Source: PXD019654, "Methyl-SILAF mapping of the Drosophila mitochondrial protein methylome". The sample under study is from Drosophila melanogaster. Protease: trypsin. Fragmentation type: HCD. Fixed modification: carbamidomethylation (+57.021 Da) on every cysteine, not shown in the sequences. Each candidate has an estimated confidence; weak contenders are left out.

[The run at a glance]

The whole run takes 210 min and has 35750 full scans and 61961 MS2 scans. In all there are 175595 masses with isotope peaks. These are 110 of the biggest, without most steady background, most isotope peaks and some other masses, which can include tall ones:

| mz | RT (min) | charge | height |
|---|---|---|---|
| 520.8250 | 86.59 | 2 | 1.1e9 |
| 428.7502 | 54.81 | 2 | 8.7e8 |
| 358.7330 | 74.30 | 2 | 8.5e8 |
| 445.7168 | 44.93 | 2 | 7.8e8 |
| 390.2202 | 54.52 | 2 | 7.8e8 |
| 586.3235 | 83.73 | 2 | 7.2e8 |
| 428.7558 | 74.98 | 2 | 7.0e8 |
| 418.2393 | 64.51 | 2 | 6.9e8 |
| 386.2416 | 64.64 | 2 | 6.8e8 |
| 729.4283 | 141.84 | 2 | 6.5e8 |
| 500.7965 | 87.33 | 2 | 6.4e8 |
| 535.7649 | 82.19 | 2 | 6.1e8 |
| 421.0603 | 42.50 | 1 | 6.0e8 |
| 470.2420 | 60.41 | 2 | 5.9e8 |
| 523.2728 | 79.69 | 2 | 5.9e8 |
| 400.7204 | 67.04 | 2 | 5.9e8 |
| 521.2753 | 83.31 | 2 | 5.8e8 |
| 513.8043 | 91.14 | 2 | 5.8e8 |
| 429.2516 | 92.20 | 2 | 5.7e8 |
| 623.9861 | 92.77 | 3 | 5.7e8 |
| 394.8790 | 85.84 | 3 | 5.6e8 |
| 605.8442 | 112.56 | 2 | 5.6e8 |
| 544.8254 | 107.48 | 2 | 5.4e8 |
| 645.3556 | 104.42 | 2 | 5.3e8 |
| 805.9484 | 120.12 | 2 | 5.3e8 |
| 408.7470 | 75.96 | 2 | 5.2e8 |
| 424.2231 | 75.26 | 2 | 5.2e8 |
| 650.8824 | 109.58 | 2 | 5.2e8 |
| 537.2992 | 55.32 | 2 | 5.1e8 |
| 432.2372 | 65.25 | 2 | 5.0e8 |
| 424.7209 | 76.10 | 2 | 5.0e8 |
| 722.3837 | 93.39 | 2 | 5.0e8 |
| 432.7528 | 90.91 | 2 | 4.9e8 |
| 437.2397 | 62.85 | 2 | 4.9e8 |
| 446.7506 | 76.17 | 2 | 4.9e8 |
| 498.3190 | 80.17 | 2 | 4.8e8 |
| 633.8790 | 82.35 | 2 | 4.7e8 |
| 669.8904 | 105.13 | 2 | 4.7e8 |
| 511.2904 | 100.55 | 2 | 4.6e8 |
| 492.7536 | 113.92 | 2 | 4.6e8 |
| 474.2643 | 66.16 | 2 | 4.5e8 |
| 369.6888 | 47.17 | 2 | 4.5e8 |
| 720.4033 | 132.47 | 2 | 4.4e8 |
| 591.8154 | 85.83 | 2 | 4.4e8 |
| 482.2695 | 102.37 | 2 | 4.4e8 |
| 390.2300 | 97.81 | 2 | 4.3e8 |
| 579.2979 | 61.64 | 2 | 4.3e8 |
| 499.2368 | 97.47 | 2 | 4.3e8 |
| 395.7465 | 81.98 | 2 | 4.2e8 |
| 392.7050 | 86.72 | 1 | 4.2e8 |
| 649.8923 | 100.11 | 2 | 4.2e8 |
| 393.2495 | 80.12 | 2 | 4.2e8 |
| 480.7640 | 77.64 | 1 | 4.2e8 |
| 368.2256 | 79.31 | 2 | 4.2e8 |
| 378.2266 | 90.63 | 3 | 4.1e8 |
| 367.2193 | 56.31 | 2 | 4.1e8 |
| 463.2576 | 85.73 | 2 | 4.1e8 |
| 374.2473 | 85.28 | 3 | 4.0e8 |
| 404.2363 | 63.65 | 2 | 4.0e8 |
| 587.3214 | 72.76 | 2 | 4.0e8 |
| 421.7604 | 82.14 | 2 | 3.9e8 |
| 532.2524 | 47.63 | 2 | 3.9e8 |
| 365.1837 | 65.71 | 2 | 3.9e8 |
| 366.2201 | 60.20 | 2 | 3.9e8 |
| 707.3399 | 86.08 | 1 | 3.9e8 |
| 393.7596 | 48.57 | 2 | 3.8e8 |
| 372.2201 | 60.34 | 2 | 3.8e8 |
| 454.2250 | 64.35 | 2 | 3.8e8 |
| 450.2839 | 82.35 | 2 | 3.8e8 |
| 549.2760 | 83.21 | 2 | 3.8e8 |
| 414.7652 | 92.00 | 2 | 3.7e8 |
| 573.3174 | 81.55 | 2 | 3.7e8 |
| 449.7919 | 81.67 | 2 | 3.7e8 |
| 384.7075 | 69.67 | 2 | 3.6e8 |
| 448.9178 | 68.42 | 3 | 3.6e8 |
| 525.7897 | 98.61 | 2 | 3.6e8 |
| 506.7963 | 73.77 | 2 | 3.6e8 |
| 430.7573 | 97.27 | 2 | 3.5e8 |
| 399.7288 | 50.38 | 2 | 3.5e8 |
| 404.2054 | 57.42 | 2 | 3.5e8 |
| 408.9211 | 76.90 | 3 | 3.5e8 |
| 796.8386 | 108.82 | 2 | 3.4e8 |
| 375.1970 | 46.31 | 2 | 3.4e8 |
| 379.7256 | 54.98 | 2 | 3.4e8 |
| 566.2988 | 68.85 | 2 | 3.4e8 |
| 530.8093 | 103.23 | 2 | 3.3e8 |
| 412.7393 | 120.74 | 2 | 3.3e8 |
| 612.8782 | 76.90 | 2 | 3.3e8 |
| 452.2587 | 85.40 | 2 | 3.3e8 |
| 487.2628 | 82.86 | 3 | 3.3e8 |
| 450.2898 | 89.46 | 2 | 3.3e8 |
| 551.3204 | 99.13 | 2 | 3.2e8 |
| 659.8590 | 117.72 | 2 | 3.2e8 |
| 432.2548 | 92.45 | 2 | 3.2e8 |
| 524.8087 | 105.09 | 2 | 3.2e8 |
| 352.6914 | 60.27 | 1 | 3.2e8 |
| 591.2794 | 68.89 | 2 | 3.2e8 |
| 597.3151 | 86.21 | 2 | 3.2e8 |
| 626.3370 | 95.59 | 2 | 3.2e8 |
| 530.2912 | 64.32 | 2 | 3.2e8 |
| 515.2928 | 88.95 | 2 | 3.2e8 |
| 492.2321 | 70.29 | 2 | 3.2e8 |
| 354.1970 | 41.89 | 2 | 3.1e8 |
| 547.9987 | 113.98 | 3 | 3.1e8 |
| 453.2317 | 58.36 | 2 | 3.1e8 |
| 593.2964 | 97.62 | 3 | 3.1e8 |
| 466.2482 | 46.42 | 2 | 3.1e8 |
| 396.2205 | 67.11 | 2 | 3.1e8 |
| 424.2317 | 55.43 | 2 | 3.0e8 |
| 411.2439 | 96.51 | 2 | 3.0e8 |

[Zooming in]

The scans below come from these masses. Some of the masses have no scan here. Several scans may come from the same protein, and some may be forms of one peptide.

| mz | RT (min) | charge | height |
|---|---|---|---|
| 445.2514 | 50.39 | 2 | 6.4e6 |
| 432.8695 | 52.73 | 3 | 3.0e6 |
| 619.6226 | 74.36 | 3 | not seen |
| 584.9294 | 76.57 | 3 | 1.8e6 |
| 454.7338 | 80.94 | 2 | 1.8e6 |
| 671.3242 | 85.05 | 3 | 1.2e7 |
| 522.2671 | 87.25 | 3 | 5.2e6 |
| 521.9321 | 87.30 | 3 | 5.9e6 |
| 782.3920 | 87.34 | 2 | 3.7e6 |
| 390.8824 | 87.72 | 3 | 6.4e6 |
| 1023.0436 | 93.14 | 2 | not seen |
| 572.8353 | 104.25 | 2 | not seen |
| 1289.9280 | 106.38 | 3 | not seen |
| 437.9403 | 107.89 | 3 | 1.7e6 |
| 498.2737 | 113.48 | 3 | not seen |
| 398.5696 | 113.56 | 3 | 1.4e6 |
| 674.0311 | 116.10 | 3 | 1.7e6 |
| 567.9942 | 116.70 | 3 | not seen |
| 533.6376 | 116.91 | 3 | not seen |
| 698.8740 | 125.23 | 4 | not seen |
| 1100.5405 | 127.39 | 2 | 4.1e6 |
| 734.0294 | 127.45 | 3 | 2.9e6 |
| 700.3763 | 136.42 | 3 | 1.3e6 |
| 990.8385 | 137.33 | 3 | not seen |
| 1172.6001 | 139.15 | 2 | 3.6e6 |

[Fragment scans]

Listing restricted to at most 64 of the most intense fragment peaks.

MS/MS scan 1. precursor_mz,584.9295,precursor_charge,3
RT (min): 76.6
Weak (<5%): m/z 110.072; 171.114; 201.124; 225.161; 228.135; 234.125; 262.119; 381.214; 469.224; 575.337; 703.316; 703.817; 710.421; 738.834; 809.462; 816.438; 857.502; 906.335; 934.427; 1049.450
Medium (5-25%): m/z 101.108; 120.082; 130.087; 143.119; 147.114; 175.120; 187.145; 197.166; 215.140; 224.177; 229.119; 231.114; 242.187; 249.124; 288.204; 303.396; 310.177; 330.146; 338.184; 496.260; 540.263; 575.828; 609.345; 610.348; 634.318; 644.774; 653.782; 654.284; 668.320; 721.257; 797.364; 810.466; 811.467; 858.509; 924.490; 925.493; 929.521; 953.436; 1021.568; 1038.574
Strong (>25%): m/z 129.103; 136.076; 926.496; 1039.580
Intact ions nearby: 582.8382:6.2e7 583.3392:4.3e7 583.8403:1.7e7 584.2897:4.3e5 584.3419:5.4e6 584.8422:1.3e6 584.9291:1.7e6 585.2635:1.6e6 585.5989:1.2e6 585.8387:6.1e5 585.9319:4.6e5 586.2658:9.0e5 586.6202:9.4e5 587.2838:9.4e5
Fragment annotation: 175.120 = y1; 469.224 = y3; 540.263 = y4; 668.320 = y5; 797.364 = y6; 934.427 = y7; 1049.450 = y8; 653.782 = y10²⁺; 703.316 = y11²⁺; 738.834 = y12²⁺; 262.119 = y4-NH3²⁺; 644.774 = y10-H2O²⁺; 330.146 = b3-H2O; 249.124 = a2; 110.072 = imm H; 120.082 = imm F; 654.284 = y10²⁺ 13C; 703.817 = y11²⁺ 13C
Top hit: EFAVEQDHEQAM[Oxidation]FR (confident)
Source protein: Uncharacterized protein, isoform A (Dmel\CG9147, Q9VMI0)

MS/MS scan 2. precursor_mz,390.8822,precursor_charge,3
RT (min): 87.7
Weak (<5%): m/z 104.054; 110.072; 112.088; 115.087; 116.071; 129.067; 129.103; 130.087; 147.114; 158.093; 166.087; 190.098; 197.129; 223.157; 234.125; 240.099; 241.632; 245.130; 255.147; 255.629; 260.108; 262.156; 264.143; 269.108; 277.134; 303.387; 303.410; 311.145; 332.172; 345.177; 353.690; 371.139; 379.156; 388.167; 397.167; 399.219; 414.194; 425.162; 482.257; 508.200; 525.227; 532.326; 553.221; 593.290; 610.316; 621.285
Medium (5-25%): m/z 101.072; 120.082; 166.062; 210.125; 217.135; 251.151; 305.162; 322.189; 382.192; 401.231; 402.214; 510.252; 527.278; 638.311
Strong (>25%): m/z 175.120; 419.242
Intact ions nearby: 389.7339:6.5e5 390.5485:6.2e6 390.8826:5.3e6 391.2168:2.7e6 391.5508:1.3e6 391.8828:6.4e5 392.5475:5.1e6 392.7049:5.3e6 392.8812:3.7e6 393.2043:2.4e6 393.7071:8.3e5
Fragment annotation: 175.120 = y1; 322.189 = y2; 419.242 = y3; 210.125 = y3²⁺; 532.326 = y4; 251.151 = b2; 382.192 = b3; 510.252 = b4; 255.629 = b4²⁺; 638.311 = b5; 158.093 = y1-NH3; 305.162 = y2-NH3; 401.231 = y3-H2O; 402.214 = y3-NH3; 621.285 = b5-NH3; 311.145 = b5-NH3²⁺; 223.157 = a2; 482.257 = a4; 610.316 = a5; 217.135 = internal PF-CO; 245.130 = internal PF; 260.108 = internal MQ; 269.108 = internal HM; 388.167 = internal MQQ; 397.167 = internal HMQ; 525.227 = internal HMQQ; 101.072 = imm Q; 104.054 = imm M; 110.072 = imm H; 112.088 = imm R-NH3; 120.082 = imm F
Top hit: IHMQQIPFR selected as M+1 (confident)
Source protein: Msr-110, isoform C (Msr-110, Q8IQ63)

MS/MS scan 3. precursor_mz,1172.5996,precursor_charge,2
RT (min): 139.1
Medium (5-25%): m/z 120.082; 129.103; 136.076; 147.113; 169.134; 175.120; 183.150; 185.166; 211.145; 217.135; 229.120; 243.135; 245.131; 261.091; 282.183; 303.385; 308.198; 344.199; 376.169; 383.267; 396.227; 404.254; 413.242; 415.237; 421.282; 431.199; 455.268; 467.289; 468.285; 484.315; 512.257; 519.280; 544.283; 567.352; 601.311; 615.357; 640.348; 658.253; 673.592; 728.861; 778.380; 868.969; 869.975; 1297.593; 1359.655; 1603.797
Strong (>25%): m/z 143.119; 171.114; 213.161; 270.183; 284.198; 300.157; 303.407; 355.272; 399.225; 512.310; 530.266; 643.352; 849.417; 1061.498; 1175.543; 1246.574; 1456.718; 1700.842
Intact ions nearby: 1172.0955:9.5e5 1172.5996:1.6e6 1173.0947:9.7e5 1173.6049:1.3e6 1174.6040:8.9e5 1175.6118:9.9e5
Fragment annotation: 147.113 = y1; 404.254 = y4; 519.280 = y5; 778.380 = y7; 849.417 = y8; 1061.498 = y10; 1175.543 = y11; 1246.574 = y12; 1359.655 = y13; 1456.718 = y14; 728.861 = y14²⁺; 1603.797 = y15; 1700.842 = y16; 213.161 = b2; 270.183 = b3; 383.267 = b4; 512.310 = b5; 643.352 = b6; 129.103 = y1-H2O; 185.166 = a2; 355.272 = a4; 484.315 = a5; 615.357 = a6; 143.119 = internal LG-CO; 171.114 = internal LG; 183.150 = internal PL-CO; 211.145 = internal PL; 217.135 = internal PF-CO; 243.135 = internal IE; 245.131 = internal PF; 261.091 = internal EM; 282.183 = internal PLA; 284.198 = internal LGI; 300.157 = internal GIE; 376.169 = internal MPF; 396.227 = internal PLAN; 413.242 = internal LGIE; 431.199 = internal GIEM; 455.268 = internal PFPL; 640.348 = internal PFPLAN; 658.253 = internal PDACVD; 120.082 = imm F
Top hit: VLGIEMPFPLANPDACVDSGLK selected as M+1 (confident)
Source protein: NPC intracellular cholesterol transporter 2 homolog a (Npc2a, Q9VQ62)

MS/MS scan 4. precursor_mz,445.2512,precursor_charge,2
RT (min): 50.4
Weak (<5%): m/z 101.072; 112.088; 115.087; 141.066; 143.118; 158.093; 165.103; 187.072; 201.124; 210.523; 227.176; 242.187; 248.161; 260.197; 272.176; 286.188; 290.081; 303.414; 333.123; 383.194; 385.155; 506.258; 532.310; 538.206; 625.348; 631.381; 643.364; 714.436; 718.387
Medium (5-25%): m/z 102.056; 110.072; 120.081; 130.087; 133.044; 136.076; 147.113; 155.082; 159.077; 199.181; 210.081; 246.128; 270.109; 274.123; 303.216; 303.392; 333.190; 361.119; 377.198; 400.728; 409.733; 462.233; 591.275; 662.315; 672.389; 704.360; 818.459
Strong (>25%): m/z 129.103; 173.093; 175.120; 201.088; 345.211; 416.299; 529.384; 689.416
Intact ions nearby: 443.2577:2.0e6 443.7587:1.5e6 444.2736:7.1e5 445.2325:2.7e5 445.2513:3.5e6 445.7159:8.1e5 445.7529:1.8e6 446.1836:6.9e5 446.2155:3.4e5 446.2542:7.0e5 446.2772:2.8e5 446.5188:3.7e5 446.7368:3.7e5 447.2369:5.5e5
Fragment annotation: 175.120 = y1; 303.216 = y2; 416.299 = y3; 529.384 = y4; 689.416 = y5; 345.211 = y5²⁺; 818.459 = y6; 409.733 = y6²⁺; 201.088 = b2; 361.119 = b3; 158.093 = y1-NH3; 286.188 = y2-NH3; 672.389 = y5-NH3; 400.728 = y6-H2O²⁺; 173.093 = a2; 333.123 = a3; 199.181 = internal IL-CO; 227.176 = internal IL; 242.187 = internal LK; 246.128 = internal CI-CO; 274.123 = internal CI; 290.081 = internal EC; 102.056 = imm E; 112.088 = imm R-NH3; 133.044 = imm C(cam)
Top hit: AECILKR (confident)
Source protein: NPC intracellular cholesterol transporter 2 homolog a (Npc2a, Q9VQ62)
Probably mixed in: ADLEETGR, charge 2, m/z 445.72; its peaks: 187.072 = b2; 333.190 = y3; 462.233 = y4; 591.275 = y5; 704.360 = y6

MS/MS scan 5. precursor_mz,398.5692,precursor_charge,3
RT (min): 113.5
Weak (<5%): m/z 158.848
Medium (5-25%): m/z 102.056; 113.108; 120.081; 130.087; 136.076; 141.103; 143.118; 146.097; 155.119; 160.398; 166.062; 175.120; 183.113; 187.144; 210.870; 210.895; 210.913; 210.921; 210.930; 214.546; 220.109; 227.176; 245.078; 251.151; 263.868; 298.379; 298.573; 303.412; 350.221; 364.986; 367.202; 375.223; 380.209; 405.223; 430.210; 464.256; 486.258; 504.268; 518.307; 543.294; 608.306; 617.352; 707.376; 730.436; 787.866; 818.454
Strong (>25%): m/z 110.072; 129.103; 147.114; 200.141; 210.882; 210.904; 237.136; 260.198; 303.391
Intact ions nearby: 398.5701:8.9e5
Fragment annotation: 147.114 = y1; 260.198 = y2; 375.223 = y3; 504.268 = y4; 617.352 = y5; 730.436 = y6; 464.256 = b4; 129.103 = y1-H2O; 130.087 = y1-NH3; 486.258 = y4-H2O; 200.141 = a2; 350.221 = internal IVH; 102.056 = imm E; 110.072 = imm H
Top hit: NIVHILEDIK (confident)
Source protein: NADPH--cytochrome P450 reductase (Cpr, Q27597)

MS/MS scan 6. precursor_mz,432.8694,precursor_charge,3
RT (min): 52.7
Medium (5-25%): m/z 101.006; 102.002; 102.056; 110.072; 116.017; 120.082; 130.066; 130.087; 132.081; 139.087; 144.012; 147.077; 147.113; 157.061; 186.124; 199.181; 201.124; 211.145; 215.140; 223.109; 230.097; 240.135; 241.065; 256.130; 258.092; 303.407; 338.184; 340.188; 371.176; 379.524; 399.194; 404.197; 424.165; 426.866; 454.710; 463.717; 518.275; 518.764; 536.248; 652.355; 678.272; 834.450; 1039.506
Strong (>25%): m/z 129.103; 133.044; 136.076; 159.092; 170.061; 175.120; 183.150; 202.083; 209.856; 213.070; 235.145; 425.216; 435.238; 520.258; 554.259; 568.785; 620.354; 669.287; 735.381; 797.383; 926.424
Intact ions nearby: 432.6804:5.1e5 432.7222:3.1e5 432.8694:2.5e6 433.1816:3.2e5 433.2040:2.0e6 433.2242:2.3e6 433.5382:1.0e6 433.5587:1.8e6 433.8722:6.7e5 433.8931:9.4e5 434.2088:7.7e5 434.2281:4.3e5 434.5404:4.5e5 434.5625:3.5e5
Fragment annotation: 175.120 = y1; 338.184 = y2; 425.216 = y3; 554.259 = y4; 669.287 = y5; 797.383 = y6; 399.194 = y6²⁺; 926.424 = y7; 463.717 = y7²⁺; 1039.506 = y8; 520.258 = y8²⁺; 568.785 = y9²⁺; 379.524 = y9³⁺; 258.092 = b2; 371.176 = b3; 536.248 = y4-H2O; 454.710 = y7-H2O²⁺; 133.044 = a1; 230.097 = a2; 426.866 = precursor-H2O³⁺; 183.150 = internal PL-CO; 211.145 = internal PL; 340.188 = internal PLE; 102.056 = imm E; 136.076 = imm Y
Top hit: CPLEKDESYR (confident)
Source protein: NPC intracellular cholesterol transporter 2 homolog a (Npc2a, Q9VQ62)

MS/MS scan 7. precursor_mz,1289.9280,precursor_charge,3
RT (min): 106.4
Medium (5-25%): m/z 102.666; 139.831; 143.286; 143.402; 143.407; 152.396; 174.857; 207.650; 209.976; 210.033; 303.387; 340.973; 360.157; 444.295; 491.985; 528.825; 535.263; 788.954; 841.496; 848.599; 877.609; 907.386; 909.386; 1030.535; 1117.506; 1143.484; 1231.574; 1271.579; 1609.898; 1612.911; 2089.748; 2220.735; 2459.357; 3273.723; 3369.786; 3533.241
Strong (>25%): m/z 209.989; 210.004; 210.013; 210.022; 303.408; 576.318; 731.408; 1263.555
Fragment annotation: nothing assigned
Top hit: unidentified

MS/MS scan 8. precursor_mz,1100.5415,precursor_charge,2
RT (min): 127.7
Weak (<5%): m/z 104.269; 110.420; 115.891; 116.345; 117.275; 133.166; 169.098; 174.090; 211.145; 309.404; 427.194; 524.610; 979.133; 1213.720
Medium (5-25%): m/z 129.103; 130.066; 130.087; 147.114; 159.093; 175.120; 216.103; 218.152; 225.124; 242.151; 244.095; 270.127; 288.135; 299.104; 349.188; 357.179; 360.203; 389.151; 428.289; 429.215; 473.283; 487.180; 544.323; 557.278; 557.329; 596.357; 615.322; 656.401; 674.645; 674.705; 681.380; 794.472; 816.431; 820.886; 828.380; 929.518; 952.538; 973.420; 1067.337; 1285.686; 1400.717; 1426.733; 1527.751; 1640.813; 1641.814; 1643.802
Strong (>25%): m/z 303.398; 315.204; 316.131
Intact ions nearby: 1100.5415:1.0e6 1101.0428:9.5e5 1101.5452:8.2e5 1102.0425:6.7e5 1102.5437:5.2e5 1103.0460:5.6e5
Fragment annotation: 147.114 = y1; 218.152 = y2; 315.204 = y3; 428.289 = y4; 557.329 = y5; 656.401 = y6; 816.431 = y7; 929.518 = y8; 1285.686 = y12; 1400.717 = y13; 1643.802 = y15; 316.131 = b2; 429.215 = b3; 557.278 = b4; 129.103 = y1-H2O; 130.087 = y1-NH3; 288.135 = a2; 169.098 = internal PA; 211.145 = internal IP; 242.151 = internal LQ; 244.095 = internal QD; 357.179 = internal LQD; 389.151 = internal CVE; 487.180 = internal QDQD; 159.093 = imm W
Top hit: WELQDQDGADIICVEIPAK (confident)
Source protein: NPC intracellular cholesterol transporter 2 homolog a (Npc2a, Q9VQ62)

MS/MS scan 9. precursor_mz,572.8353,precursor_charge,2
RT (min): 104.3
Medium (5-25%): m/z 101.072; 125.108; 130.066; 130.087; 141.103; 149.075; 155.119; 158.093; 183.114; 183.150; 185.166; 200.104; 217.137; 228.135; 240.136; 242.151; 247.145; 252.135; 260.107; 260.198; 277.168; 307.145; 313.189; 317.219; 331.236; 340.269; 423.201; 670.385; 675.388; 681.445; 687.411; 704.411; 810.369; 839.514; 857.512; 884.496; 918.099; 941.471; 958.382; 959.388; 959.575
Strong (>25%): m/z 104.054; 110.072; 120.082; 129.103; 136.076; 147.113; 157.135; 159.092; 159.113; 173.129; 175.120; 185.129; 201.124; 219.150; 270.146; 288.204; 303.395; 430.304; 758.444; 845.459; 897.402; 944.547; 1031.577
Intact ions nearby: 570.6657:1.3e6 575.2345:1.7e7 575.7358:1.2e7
Fragment annotation: 147.113 = y1; 260.198 = y2; 317.219 = y3; 430.304 = y4; 687.411 = y6; 758.444 = y7; 857.512 = y8; 944.547 = y9; 1031.577 = y10; 201.124 = b2; 129.103 = y1-H2O; 130.087 = y1-NH3; 670.385 = y6-NH3; 183.114 = b2-H2O; 270.146 = b3-H2O; 173.129 = a2; 101.072 = imm Q
Top hit: LSSVAQELGLK (confident)
Source protein: Uncharacterized protein, isoform A (Dmel\CG9147, Q9VMI0)

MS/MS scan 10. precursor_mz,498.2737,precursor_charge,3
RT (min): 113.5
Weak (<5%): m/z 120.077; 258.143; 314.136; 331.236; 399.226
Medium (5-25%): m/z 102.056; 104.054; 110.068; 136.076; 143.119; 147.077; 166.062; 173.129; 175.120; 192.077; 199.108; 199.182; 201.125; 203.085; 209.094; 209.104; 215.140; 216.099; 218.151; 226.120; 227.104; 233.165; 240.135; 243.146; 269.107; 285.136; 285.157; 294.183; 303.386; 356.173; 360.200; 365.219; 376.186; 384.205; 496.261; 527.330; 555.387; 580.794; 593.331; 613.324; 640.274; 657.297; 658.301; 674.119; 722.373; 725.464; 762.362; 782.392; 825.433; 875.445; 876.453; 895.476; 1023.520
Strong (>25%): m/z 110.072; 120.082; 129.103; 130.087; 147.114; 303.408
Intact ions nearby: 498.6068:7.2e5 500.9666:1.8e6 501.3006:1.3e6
Fragment annotation: 175.120 = y1; 360.200 = y3; 782.392 = y7; 895.476 = y8; 496.261 = y9-NH3²⁺; 143.119 = a2; 314.136 = internal PES; 399.226 = internal ILGD; 102.056 = imm E; 110.072 = imm H
Top hit: GIPESILGDLHANR selected as M+1 (possible)
Source protein: Uncharacterized protein, isoform A (Dmel\CG9147, Q9VMI0), if the peptide is right

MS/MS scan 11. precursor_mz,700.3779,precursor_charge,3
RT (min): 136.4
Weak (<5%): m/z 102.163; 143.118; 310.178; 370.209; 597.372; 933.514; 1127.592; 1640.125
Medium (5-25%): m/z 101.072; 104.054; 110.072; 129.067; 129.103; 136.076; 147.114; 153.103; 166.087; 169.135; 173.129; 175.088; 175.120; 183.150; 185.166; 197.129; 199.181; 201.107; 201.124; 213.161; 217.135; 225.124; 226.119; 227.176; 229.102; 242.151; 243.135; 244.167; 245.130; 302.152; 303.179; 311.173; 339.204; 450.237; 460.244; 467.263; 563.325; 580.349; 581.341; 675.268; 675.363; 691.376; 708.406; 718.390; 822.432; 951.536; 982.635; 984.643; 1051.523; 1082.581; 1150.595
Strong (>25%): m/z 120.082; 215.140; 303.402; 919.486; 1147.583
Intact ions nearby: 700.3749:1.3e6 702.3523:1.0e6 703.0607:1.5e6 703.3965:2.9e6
Fragment annotation: 175.120 = y1; 303.179 = y2; 675.363 = y6; 822.432 = y7; 919.486 = y8; 460.244 = y8²⁺; 1147.583 = y10; 243.135 = b2; 225.124 = b2-H2O; 450.237 = b4-H2O; 563.325 = b5-H2O; 691.376 = b6-H2O; 933.514 = b8-NH3; 215.140 = a2; 302.152 = internal PFG; 339.204 = internal IPQ; 370.209 = internal QIQ; 467.263 = internal PQIQ; 580.349 = internal PQIQI; 708.406 = internal PQIQIQ; 101.072 = imm Q; 104.054 = imm M; 120.082 = imm F
Top hit: EIPQIQIQPMPFGMALQR selected as M+2 (probable)
Source protein: Msr-110, isoform C (Msr-110, Q8IQ63)

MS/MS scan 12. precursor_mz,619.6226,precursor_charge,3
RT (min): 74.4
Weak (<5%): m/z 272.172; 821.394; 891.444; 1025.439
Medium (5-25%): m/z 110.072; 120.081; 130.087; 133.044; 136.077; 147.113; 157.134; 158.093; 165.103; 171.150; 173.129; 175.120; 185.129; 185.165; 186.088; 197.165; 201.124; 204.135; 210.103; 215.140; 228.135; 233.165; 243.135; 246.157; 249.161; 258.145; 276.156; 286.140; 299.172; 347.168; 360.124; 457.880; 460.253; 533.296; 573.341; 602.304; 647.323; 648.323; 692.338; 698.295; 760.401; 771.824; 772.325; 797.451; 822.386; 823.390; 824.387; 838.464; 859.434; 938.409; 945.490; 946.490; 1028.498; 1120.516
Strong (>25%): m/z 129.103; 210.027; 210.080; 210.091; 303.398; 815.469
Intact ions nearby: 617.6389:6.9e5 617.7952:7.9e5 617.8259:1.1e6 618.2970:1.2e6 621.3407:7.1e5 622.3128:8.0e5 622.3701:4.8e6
Fragment annotation: 147.113 = y1; 276.156 = y2; 533.296 = y4; 648.323 = y5; 891.444 = y7; 1120.516 = y10; 698.295 = y12²⁺; 771.824 = y13²⁺; 201.124 = b2; 129.103 = y1-H2O; 130.087 = y1-NH3; 258.145 = y2-H2O; 173.129 = a2; 120.081 = imm F; 133.044 = imm C(cam); 772.325 = y13²⁺ 13C
Top hit: ISIFCDGGDDKDKEEK selected as M+1 (confident)
Source protein: Msr-110, isoform C (Msr-110, Q8IQ63)

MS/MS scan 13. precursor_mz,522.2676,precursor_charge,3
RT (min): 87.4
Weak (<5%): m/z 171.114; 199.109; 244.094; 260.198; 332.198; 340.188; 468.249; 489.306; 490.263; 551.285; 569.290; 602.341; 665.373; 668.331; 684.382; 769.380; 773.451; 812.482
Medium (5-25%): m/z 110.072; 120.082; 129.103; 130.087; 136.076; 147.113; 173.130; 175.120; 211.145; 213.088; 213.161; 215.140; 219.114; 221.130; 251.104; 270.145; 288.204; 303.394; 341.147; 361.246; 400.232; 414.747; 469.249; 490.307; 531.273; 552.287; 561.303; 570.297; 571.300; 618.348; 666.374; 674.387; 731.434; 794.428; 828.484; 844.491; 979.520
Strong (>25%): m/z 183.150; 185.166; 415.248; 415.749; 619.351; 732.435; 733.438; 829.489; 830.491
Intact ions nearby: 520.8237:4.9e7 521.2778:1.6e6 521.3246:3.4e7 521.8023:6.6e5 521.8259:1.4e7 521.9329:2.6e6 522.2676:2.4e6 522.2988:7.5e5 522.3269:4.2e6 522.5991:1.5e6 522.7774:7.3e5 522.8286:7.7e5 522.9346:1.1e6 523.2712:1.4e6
Fragment annotation: 175.120 = y1; 400.232 = y3; 531.273 = y4; 668.331 = y5; 769.380 = y6; 979.520 = y8; 490.263 = y8²⁺; 211.145 = b2; 183.150 = a2; 110.072 = imm H
Top hit: IPDQMPLTHMPQR selected as M+1 (probable)
Source protein: Msr-110, isoform C (Msr-110, Q8IQ63)

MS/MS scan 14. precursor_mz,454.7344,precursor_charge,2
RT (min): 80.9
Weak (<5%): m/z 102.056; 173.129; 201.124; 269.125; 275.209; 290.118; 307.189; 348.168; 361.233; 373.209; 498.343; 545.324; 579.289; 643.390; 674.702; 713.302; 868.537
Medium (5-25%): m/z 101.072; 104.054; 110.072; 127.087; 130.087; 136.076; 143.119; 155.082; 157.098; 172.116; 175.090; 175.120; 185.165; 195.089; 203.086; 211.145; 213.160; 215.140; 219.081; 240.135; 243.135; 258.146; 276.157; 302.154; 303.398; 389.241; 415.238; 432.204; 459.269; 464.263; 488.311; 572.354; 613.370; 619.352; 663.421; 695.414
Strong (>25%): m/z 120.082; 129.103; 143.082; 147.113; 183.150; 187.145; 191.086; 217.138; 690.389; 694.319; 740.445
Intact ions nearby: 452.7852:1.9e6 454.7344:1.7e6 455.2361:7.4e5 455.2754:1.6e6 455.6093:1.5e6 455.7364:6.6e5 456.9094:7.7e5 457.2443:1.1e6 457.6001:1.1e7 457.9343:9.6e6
Fragment annotation: 147.113 = y1; 276.157 = y2; 389.241 = y3; 488.311 = y4; 619.352 = y5; 690.389 = y6; 219.081 = b2; 290.118 = b3; 129.103 = y1-H2O; 130.087 = y1-NH3; 258.146 = y2-H2O; 191.086 = a2; 302.154 = internal AMV; 415.238 = internal AMVL; 102.056 = imm E; 104.054 = imm M
Top hit: SMAMVLEK (confident)
Source protein: Uncharacterized protein, isoform A (Dmel\CG9147, Q9VMI0)

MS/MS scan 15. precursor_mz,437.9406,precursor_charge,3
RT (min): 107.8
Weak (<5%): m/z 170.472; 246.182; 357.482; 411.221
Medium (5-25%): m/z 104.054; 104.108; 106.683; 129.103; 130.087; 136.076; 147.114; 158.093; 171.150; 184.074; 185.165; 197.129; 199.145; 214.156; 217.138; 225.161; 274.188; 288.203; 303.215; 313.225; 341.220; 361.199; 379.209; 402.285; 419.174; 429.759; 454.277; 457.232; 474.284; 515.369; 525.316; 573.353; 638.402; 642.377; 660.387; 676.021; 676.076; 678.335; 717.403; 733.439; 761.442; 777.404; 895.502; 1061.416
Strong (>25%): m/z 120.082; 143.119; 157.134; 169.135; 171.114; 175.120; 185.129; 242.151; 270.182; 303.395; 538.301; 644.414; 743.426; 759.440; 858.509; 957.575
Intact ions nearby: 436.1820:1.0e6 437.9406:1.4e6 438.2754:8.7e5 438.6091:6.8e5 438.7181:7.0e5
Fragment annotation: 175.120 = y1; 303.215 = y2; 402.285 = y3; 515.369 = y4; 644.414 = y5; 759.440 = y6; 858.509 = y7; 429.759 = y7²⁺; 957.575 = y8; 185.129 = b2; 242.151 = b3; 158.093 = y1-NH3; 157.134 = a2; 214.156 = a3; 143.119 = internal GL-CO; 171.114 = internal GL; 171.150 = internal VV-CO; 199.145 = internal VV; 270.182 = internal GLV; 341.220 = internal AGLV; 457.232 = internal VDEL
Top hit: LAGLVVDELVKR (confident)
Source protein: Uncharacterized protein, isoform A (Dmel\CG9147, Q9VMI0)

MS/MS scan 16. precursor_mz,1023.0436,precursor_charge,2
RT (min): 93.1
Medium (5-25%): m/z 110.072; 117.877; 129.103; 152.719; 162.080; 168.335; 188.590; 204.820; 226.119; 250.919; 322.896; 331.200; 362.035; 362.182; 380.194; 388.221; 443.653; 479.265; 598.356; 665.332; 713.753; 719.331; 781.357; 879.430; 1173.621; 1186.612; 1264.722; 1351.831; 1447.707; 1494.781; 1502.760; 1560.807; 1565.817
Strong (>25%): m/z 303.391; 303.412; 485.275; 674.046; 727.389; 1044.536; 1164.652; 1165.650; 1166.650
Fragment annotation: 727.389 = y6; 1165.650 = y10; 1264.722 = y11; 1494.781 = y13; 1565.817 = y14; 380.194 = b3; 479.265 = b4; 665.332 = b6; 879.430 = b8; 362.182 = b3-H2O; 110.072 = imm H; 1166.650 = y10 13C
Top hit: EIHVADDVPVQ[Deamidated]IPAQQQR selected as M+1 (likely); else EIHVADDVPVQIPAQQQR selected as M+2 (unlikely)
Source protein: Msr-110, isoform C (Msr-110, Q8IQ63), if the peptide is right

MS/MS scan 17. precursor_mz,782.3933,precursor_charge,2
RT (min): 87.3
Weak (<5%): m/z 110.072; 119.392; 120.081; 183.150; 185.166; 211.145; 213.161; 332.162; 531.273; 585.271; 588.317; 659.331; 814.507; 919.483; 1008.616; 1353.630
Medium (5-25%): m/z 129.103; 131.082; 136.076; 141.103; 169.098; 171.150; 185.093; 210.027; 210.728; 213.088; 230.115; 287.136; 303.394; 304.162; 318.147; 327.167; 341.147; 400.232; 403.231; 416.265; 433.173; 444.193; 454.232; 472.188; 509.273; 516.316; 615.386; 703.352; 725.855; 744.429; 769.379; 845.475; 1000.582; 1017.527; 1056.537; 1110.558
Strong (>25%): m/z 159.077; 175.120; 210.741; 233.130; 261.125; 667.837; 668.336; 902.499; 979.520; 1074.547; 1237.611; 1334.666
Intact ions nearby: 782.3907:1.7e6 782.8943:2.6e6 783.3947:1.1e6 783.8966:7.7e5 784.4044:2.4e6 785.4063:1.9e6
Fragment annotation: 175.120 = y1; 400.232 = y3; 531.273 = y4; 668.336 = y5; 769.379 = y6; 979.520 = y8; 1110.558 = y9; 725.855 = y12²⁺; 211.145 = b2; 454.232 = b4; 585.271 = b5; 183.150 = a2; 110.072 = imm H
Top hit: IPDQMPLTHMPQR (confident)
Source protein: Msr-110, isoform C (Msr-110, Q8IQ63)

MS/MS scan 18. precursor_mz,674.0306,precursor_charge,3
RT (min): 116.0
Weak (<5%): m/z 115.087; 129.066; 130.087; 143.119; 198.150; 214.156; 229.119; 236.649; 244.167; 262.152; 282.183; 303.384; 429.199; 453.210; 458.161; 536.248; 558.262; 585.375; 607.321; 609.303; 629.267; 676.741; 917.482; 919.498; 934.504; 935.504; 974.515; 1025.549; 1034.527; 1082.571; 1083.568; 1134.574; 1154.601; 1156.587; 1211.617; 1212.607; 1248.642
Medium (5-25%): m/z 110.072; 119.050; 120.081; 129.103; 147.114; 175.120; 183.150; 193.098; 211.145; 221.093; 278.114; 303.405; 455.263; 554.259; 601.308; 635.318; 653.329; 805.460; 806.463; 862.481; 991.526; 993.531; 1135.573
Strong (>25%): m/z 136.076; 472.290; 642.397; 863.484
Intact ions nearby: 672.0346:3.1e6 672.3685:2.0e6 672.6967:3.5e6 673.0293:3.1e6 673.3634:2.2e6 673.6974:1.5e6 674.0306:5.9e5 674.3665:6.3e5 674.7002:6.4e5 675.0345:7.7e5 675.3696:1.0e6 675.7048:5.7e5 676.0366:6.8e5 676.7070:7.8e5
Fragment annotation: nothing assigned
Top hit: unknown

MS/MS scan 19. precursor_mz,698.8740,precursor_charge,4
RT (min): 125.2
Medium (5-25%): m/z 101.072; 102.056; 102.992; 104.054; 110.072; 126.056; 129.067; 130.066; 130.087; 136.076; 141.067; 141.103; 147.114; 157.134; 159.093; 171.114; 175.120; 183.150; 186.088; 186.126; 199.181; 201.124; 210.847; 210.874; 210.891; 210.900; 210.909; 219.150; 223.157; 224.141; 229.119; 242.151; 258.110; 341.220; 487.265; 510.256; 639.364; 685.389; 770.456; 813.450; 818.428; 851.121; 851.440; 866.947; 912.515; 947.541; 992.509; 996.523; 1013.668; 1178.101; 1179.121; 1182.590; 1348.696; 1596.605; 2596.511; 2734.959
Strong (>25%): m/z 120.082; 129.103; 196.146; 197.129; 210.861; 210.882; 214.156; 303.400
Fragment annotation: 175.120 = y1; 1348.696 = y12; 818.428 = y14²⁺; 866.947 = y15²⁺; 1178.101 = y20²⁺; 242.151 = b2; 224.141 = b2-H2O; 101.072 = a1; 214.156 = a2; 104.054 = imm M; 110.072 = imm H; 120.082 = imm F
Top hit: QLPPPFQHLPMRPPMPPQVMQAPR selected as M+2 (probable)
Source protein: Msr-110, isoform C (Msr-110, Q8IQ63)

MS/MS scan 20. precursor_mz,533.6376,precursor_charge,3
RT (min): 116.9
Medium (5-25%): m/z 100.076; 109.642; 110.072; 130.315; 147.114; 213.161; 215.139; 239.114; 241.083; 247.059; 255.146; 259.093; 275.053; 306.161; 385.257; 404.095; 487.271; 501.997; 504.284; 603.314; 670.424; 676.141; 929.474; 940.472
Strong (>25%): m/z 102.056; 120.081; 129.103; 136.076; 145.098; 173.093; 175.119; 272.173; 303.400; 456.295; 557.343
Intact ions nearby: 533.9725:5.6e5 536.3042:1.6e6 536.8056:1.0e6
Fragment annotation: 175.119 = y1; 272.173 = y2; 385.257 = y3; 456.295 = y4; 557.343 = y5; 670.424 = y6; 173.093 = b2; 929.474 = b8; 255.146 = y2-NH3; 145.098 = a2; 215.139 = internal LT; 239.114 = internal TH; 102.056 = imm E; 110.072 = imm H; 136.076 = imm Y
Top hit: TALTHYLEITAIPR (confident)
Source protein: NADPH--cytochrome P450 reductase (Cpr, Q27597)

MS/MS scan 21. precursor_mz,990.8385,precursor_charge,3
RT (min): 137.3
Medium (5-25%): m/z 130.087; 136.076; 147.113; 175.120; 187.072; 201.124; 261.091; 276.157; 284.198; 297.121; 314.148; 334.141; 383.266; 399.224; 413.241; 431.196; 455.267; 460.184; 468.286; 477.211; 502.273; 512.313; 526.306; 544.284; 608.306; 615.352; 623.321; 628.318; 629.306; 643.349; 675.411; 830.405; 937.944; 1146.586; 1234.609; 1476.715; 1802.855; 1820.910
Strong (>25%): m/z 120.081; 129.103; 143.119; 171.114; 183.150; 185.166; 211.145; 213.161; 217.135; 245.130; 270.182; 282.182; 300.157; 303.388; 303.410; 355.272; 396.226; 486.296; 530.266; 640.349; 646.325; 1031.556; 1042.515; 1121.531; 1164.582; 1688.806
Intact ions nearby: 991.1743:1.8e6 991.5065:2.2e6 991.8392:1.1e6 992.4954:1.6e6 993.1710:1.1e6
Fragment annotation: 147.113 = y1; 276.157 = y2; 486.296 = y4; 646.325 = y5; 1031.556 = y9; 1146.586 = y10; 1476.715 = y13; 1688.806 = y15; 1802.855 = y16; 1042.515 = y19²⁺; 1164.582 = y21²⁺; 213.161 = b2; 270.182 = b3; 383.266 = b4; 512.313 = b5; 643.349 = b6; 129.103 = y1-H2O; 130.087 = y1-NH3; 468.286 = y4-H2O; 628.318 = y5-H2O; 629.306 = y5-NH3; 185.166 = a2; 355.272 = a4; 615.352 = a6; 143.119 = internal LG-CO; 171.114 = internal LG; 183.150 = internal PL-CO; 187.072 = internal DA; 211.145 = internal PL; 217.135 = internal PF-CO; 245.130 = internal PF; 261.091 = internal EM; 282.182 = internal PLA; 284.198 = internal LGI; 300.157 = internal GIE; 396.226 = internal PLAN; 413.241 = internal LGIE; 431.196 = internal GIEM; 455.267 = internal PFPL; 526.306 = internal PFPLA; 608.306 = internal PLANPD; 640.349 = internal PFPLAN; 120.081 = imm F
Top hit: VLGIEMPFPLANPDACVDSGLKCPLEK (confident)
Source protein: NPC intracellular cholesterol transporter 2 homolog a (Npc2a, Q9VQ62)

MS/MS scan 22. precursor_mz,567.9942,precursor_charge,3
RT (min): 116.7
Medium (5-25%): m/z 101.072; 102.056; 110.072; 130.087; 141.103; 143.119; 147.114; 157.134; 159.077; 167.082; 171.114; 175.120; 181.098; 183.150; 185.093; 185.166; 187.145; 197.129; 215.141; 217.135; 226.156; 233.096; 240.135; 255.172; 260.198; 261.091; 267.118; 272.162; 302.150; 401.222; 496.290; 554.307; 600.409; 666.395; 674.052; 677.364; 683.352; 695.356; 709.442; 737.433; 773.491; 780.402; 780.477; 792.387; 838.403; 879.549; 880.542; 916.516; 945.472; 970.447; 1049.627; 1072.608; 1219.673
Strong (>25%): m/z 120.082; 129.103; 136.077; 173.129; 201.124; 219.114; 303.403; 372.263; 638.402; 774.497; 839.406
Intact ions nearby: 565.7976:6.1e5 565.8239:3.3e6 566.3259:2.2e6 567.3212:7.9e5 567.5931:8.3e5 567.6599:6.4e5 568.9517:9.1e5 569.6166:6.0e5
Fragment annotation: 147.114 = y1; 372.263 = y3; 916.516 = y8; 1072.608 = y10; 1219.673 = y11; 201.124 = b2; 272.162 = b3; 129.103 = y1-H2O; 130.087 = y1-NH3; 173.129 = a2; 302.150 = internal PFG; 401.222 = internal PFGV; 120.082 = imm F
Top hit: TVALPFGVNLTTDPKK selected as M+1 (probable)
Source protein: Msr-110, isoform C (Msr-110, Q8IQ63)

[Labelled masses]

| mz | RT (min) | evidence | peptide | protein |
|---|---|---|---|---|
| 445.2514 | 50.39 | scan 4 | AECILKR | Npc2a |
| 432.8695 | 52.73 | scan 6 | CPLEKDESYR | Npc2a |
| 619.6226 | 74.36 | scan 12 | ISIFCDGGDDKDKEEK selected as M+1 | Msr-110 |
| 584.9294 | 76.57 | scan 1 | EFAVEQDHEQAM[Oxidation]FR | Uncharacterized protein, isoform A (Q9VMI0) |
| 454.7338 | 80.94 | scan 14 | SMAMVLEK | Uncharacterized protein, isoform A (Q9VMI0) |
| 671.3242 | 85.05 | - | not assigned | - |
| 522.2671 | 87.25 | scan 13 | IPDQMPLTHMPQR selected as M+1 | Msr-110 |
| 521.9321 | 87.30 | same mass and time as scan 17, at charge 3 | IPDQMPLTHMPQR | Msr-110 |
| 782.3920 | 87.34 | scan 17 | IPDQMPLTHMPQR | Msr-110 |
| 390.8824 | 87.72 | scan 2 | IHMQQIPFR selected as M+1 | Msr-110 |
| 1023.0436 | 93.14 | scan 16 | EIHVADDVPVQ[Deamidated]IPAQQQR selected as M+1 (uncertain) | Msr-110, if the peptide is right |
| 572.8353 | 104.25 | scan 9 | LSSVAQELGLK | Uncharacterized protein, isoform A (Q9VMI0) |
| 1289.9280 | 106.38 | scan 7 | not assigned | - |
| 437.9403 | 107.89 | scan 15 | LAGLVVDELVKR | Uncharacterized protein, isoform A (Q9VMI0) |
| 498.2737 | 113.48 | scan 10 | GIPESILGDLHANR selected as M+1 (uncertain) | Uncharacterized protein, isoform A (Q9VMI0), if the peptide is right |
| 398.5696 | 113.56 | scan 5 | NIVHILEDIK | Cpr |
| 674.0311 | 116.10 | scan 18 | not assigned | - |
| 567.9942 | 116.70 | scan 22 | TVALPFGVNLTTDPKK selected as M+1 | Msr-110 |
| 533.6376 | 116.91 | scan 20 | TALTHYLEITAIPR | Cpr |
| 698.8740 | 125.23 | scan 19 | QLPPPFQHLPMRPPMPPQVMQAPR selected as M+2 | Msr-110 |
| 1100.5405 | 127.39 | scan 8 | WELQDQDGADIICVEIPAK | Npc2a |
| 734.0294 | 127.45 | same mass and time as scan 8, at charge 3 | WELQDQDGADIICVEIPAK | Npc2a |
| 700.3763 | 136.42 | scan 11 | EIPQIQIQPMPFGMALQR selected as M+2 | Msr-110 |
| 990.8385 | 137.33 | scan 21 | VLGIEMPFPLANPDACVDSGLKCPLEK | Npc2a |
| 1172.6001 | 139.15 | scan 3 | VLGIEMPFPLANPDACVDSGLK selected as M+1 | Npc2a |

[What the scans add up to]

- Scans 1, 9, 14 and 15: 4 peptides of Uncharacterized protein, isoform A (Dmel\CG9147, Q9VMI0). These scans cover residues 51-62, 90-100, 204-217 and 293-300 of its 391 residues. Scan 10 may belong here too.
- Scans 2, 11, 12, 13, 17, 19 and 22: 6 peptides of Msr-110, isoform C (Msr-110, Q8IQ63). These scans cover residues 219-234, 242-257, 294-306, 331-354, 371-379 and 438-455 of its 625 residues. Scan 16 may belong here too.
- Scans 3, 4, 6, 8 and 21: 5 peptides of NPC intracellular cholesterol transporter 2 homolog a (Npc2a, Q9VQ62). These scans cover residues 44-50, 77-108 and 128-146 of its 148 residues.
- Scans 5 and 20: 2 peptides of NADPH--cytochrome P450 reductase (Cpr, Q27597). These scans cover residues 373-386 and 430-439 of its 679 residues.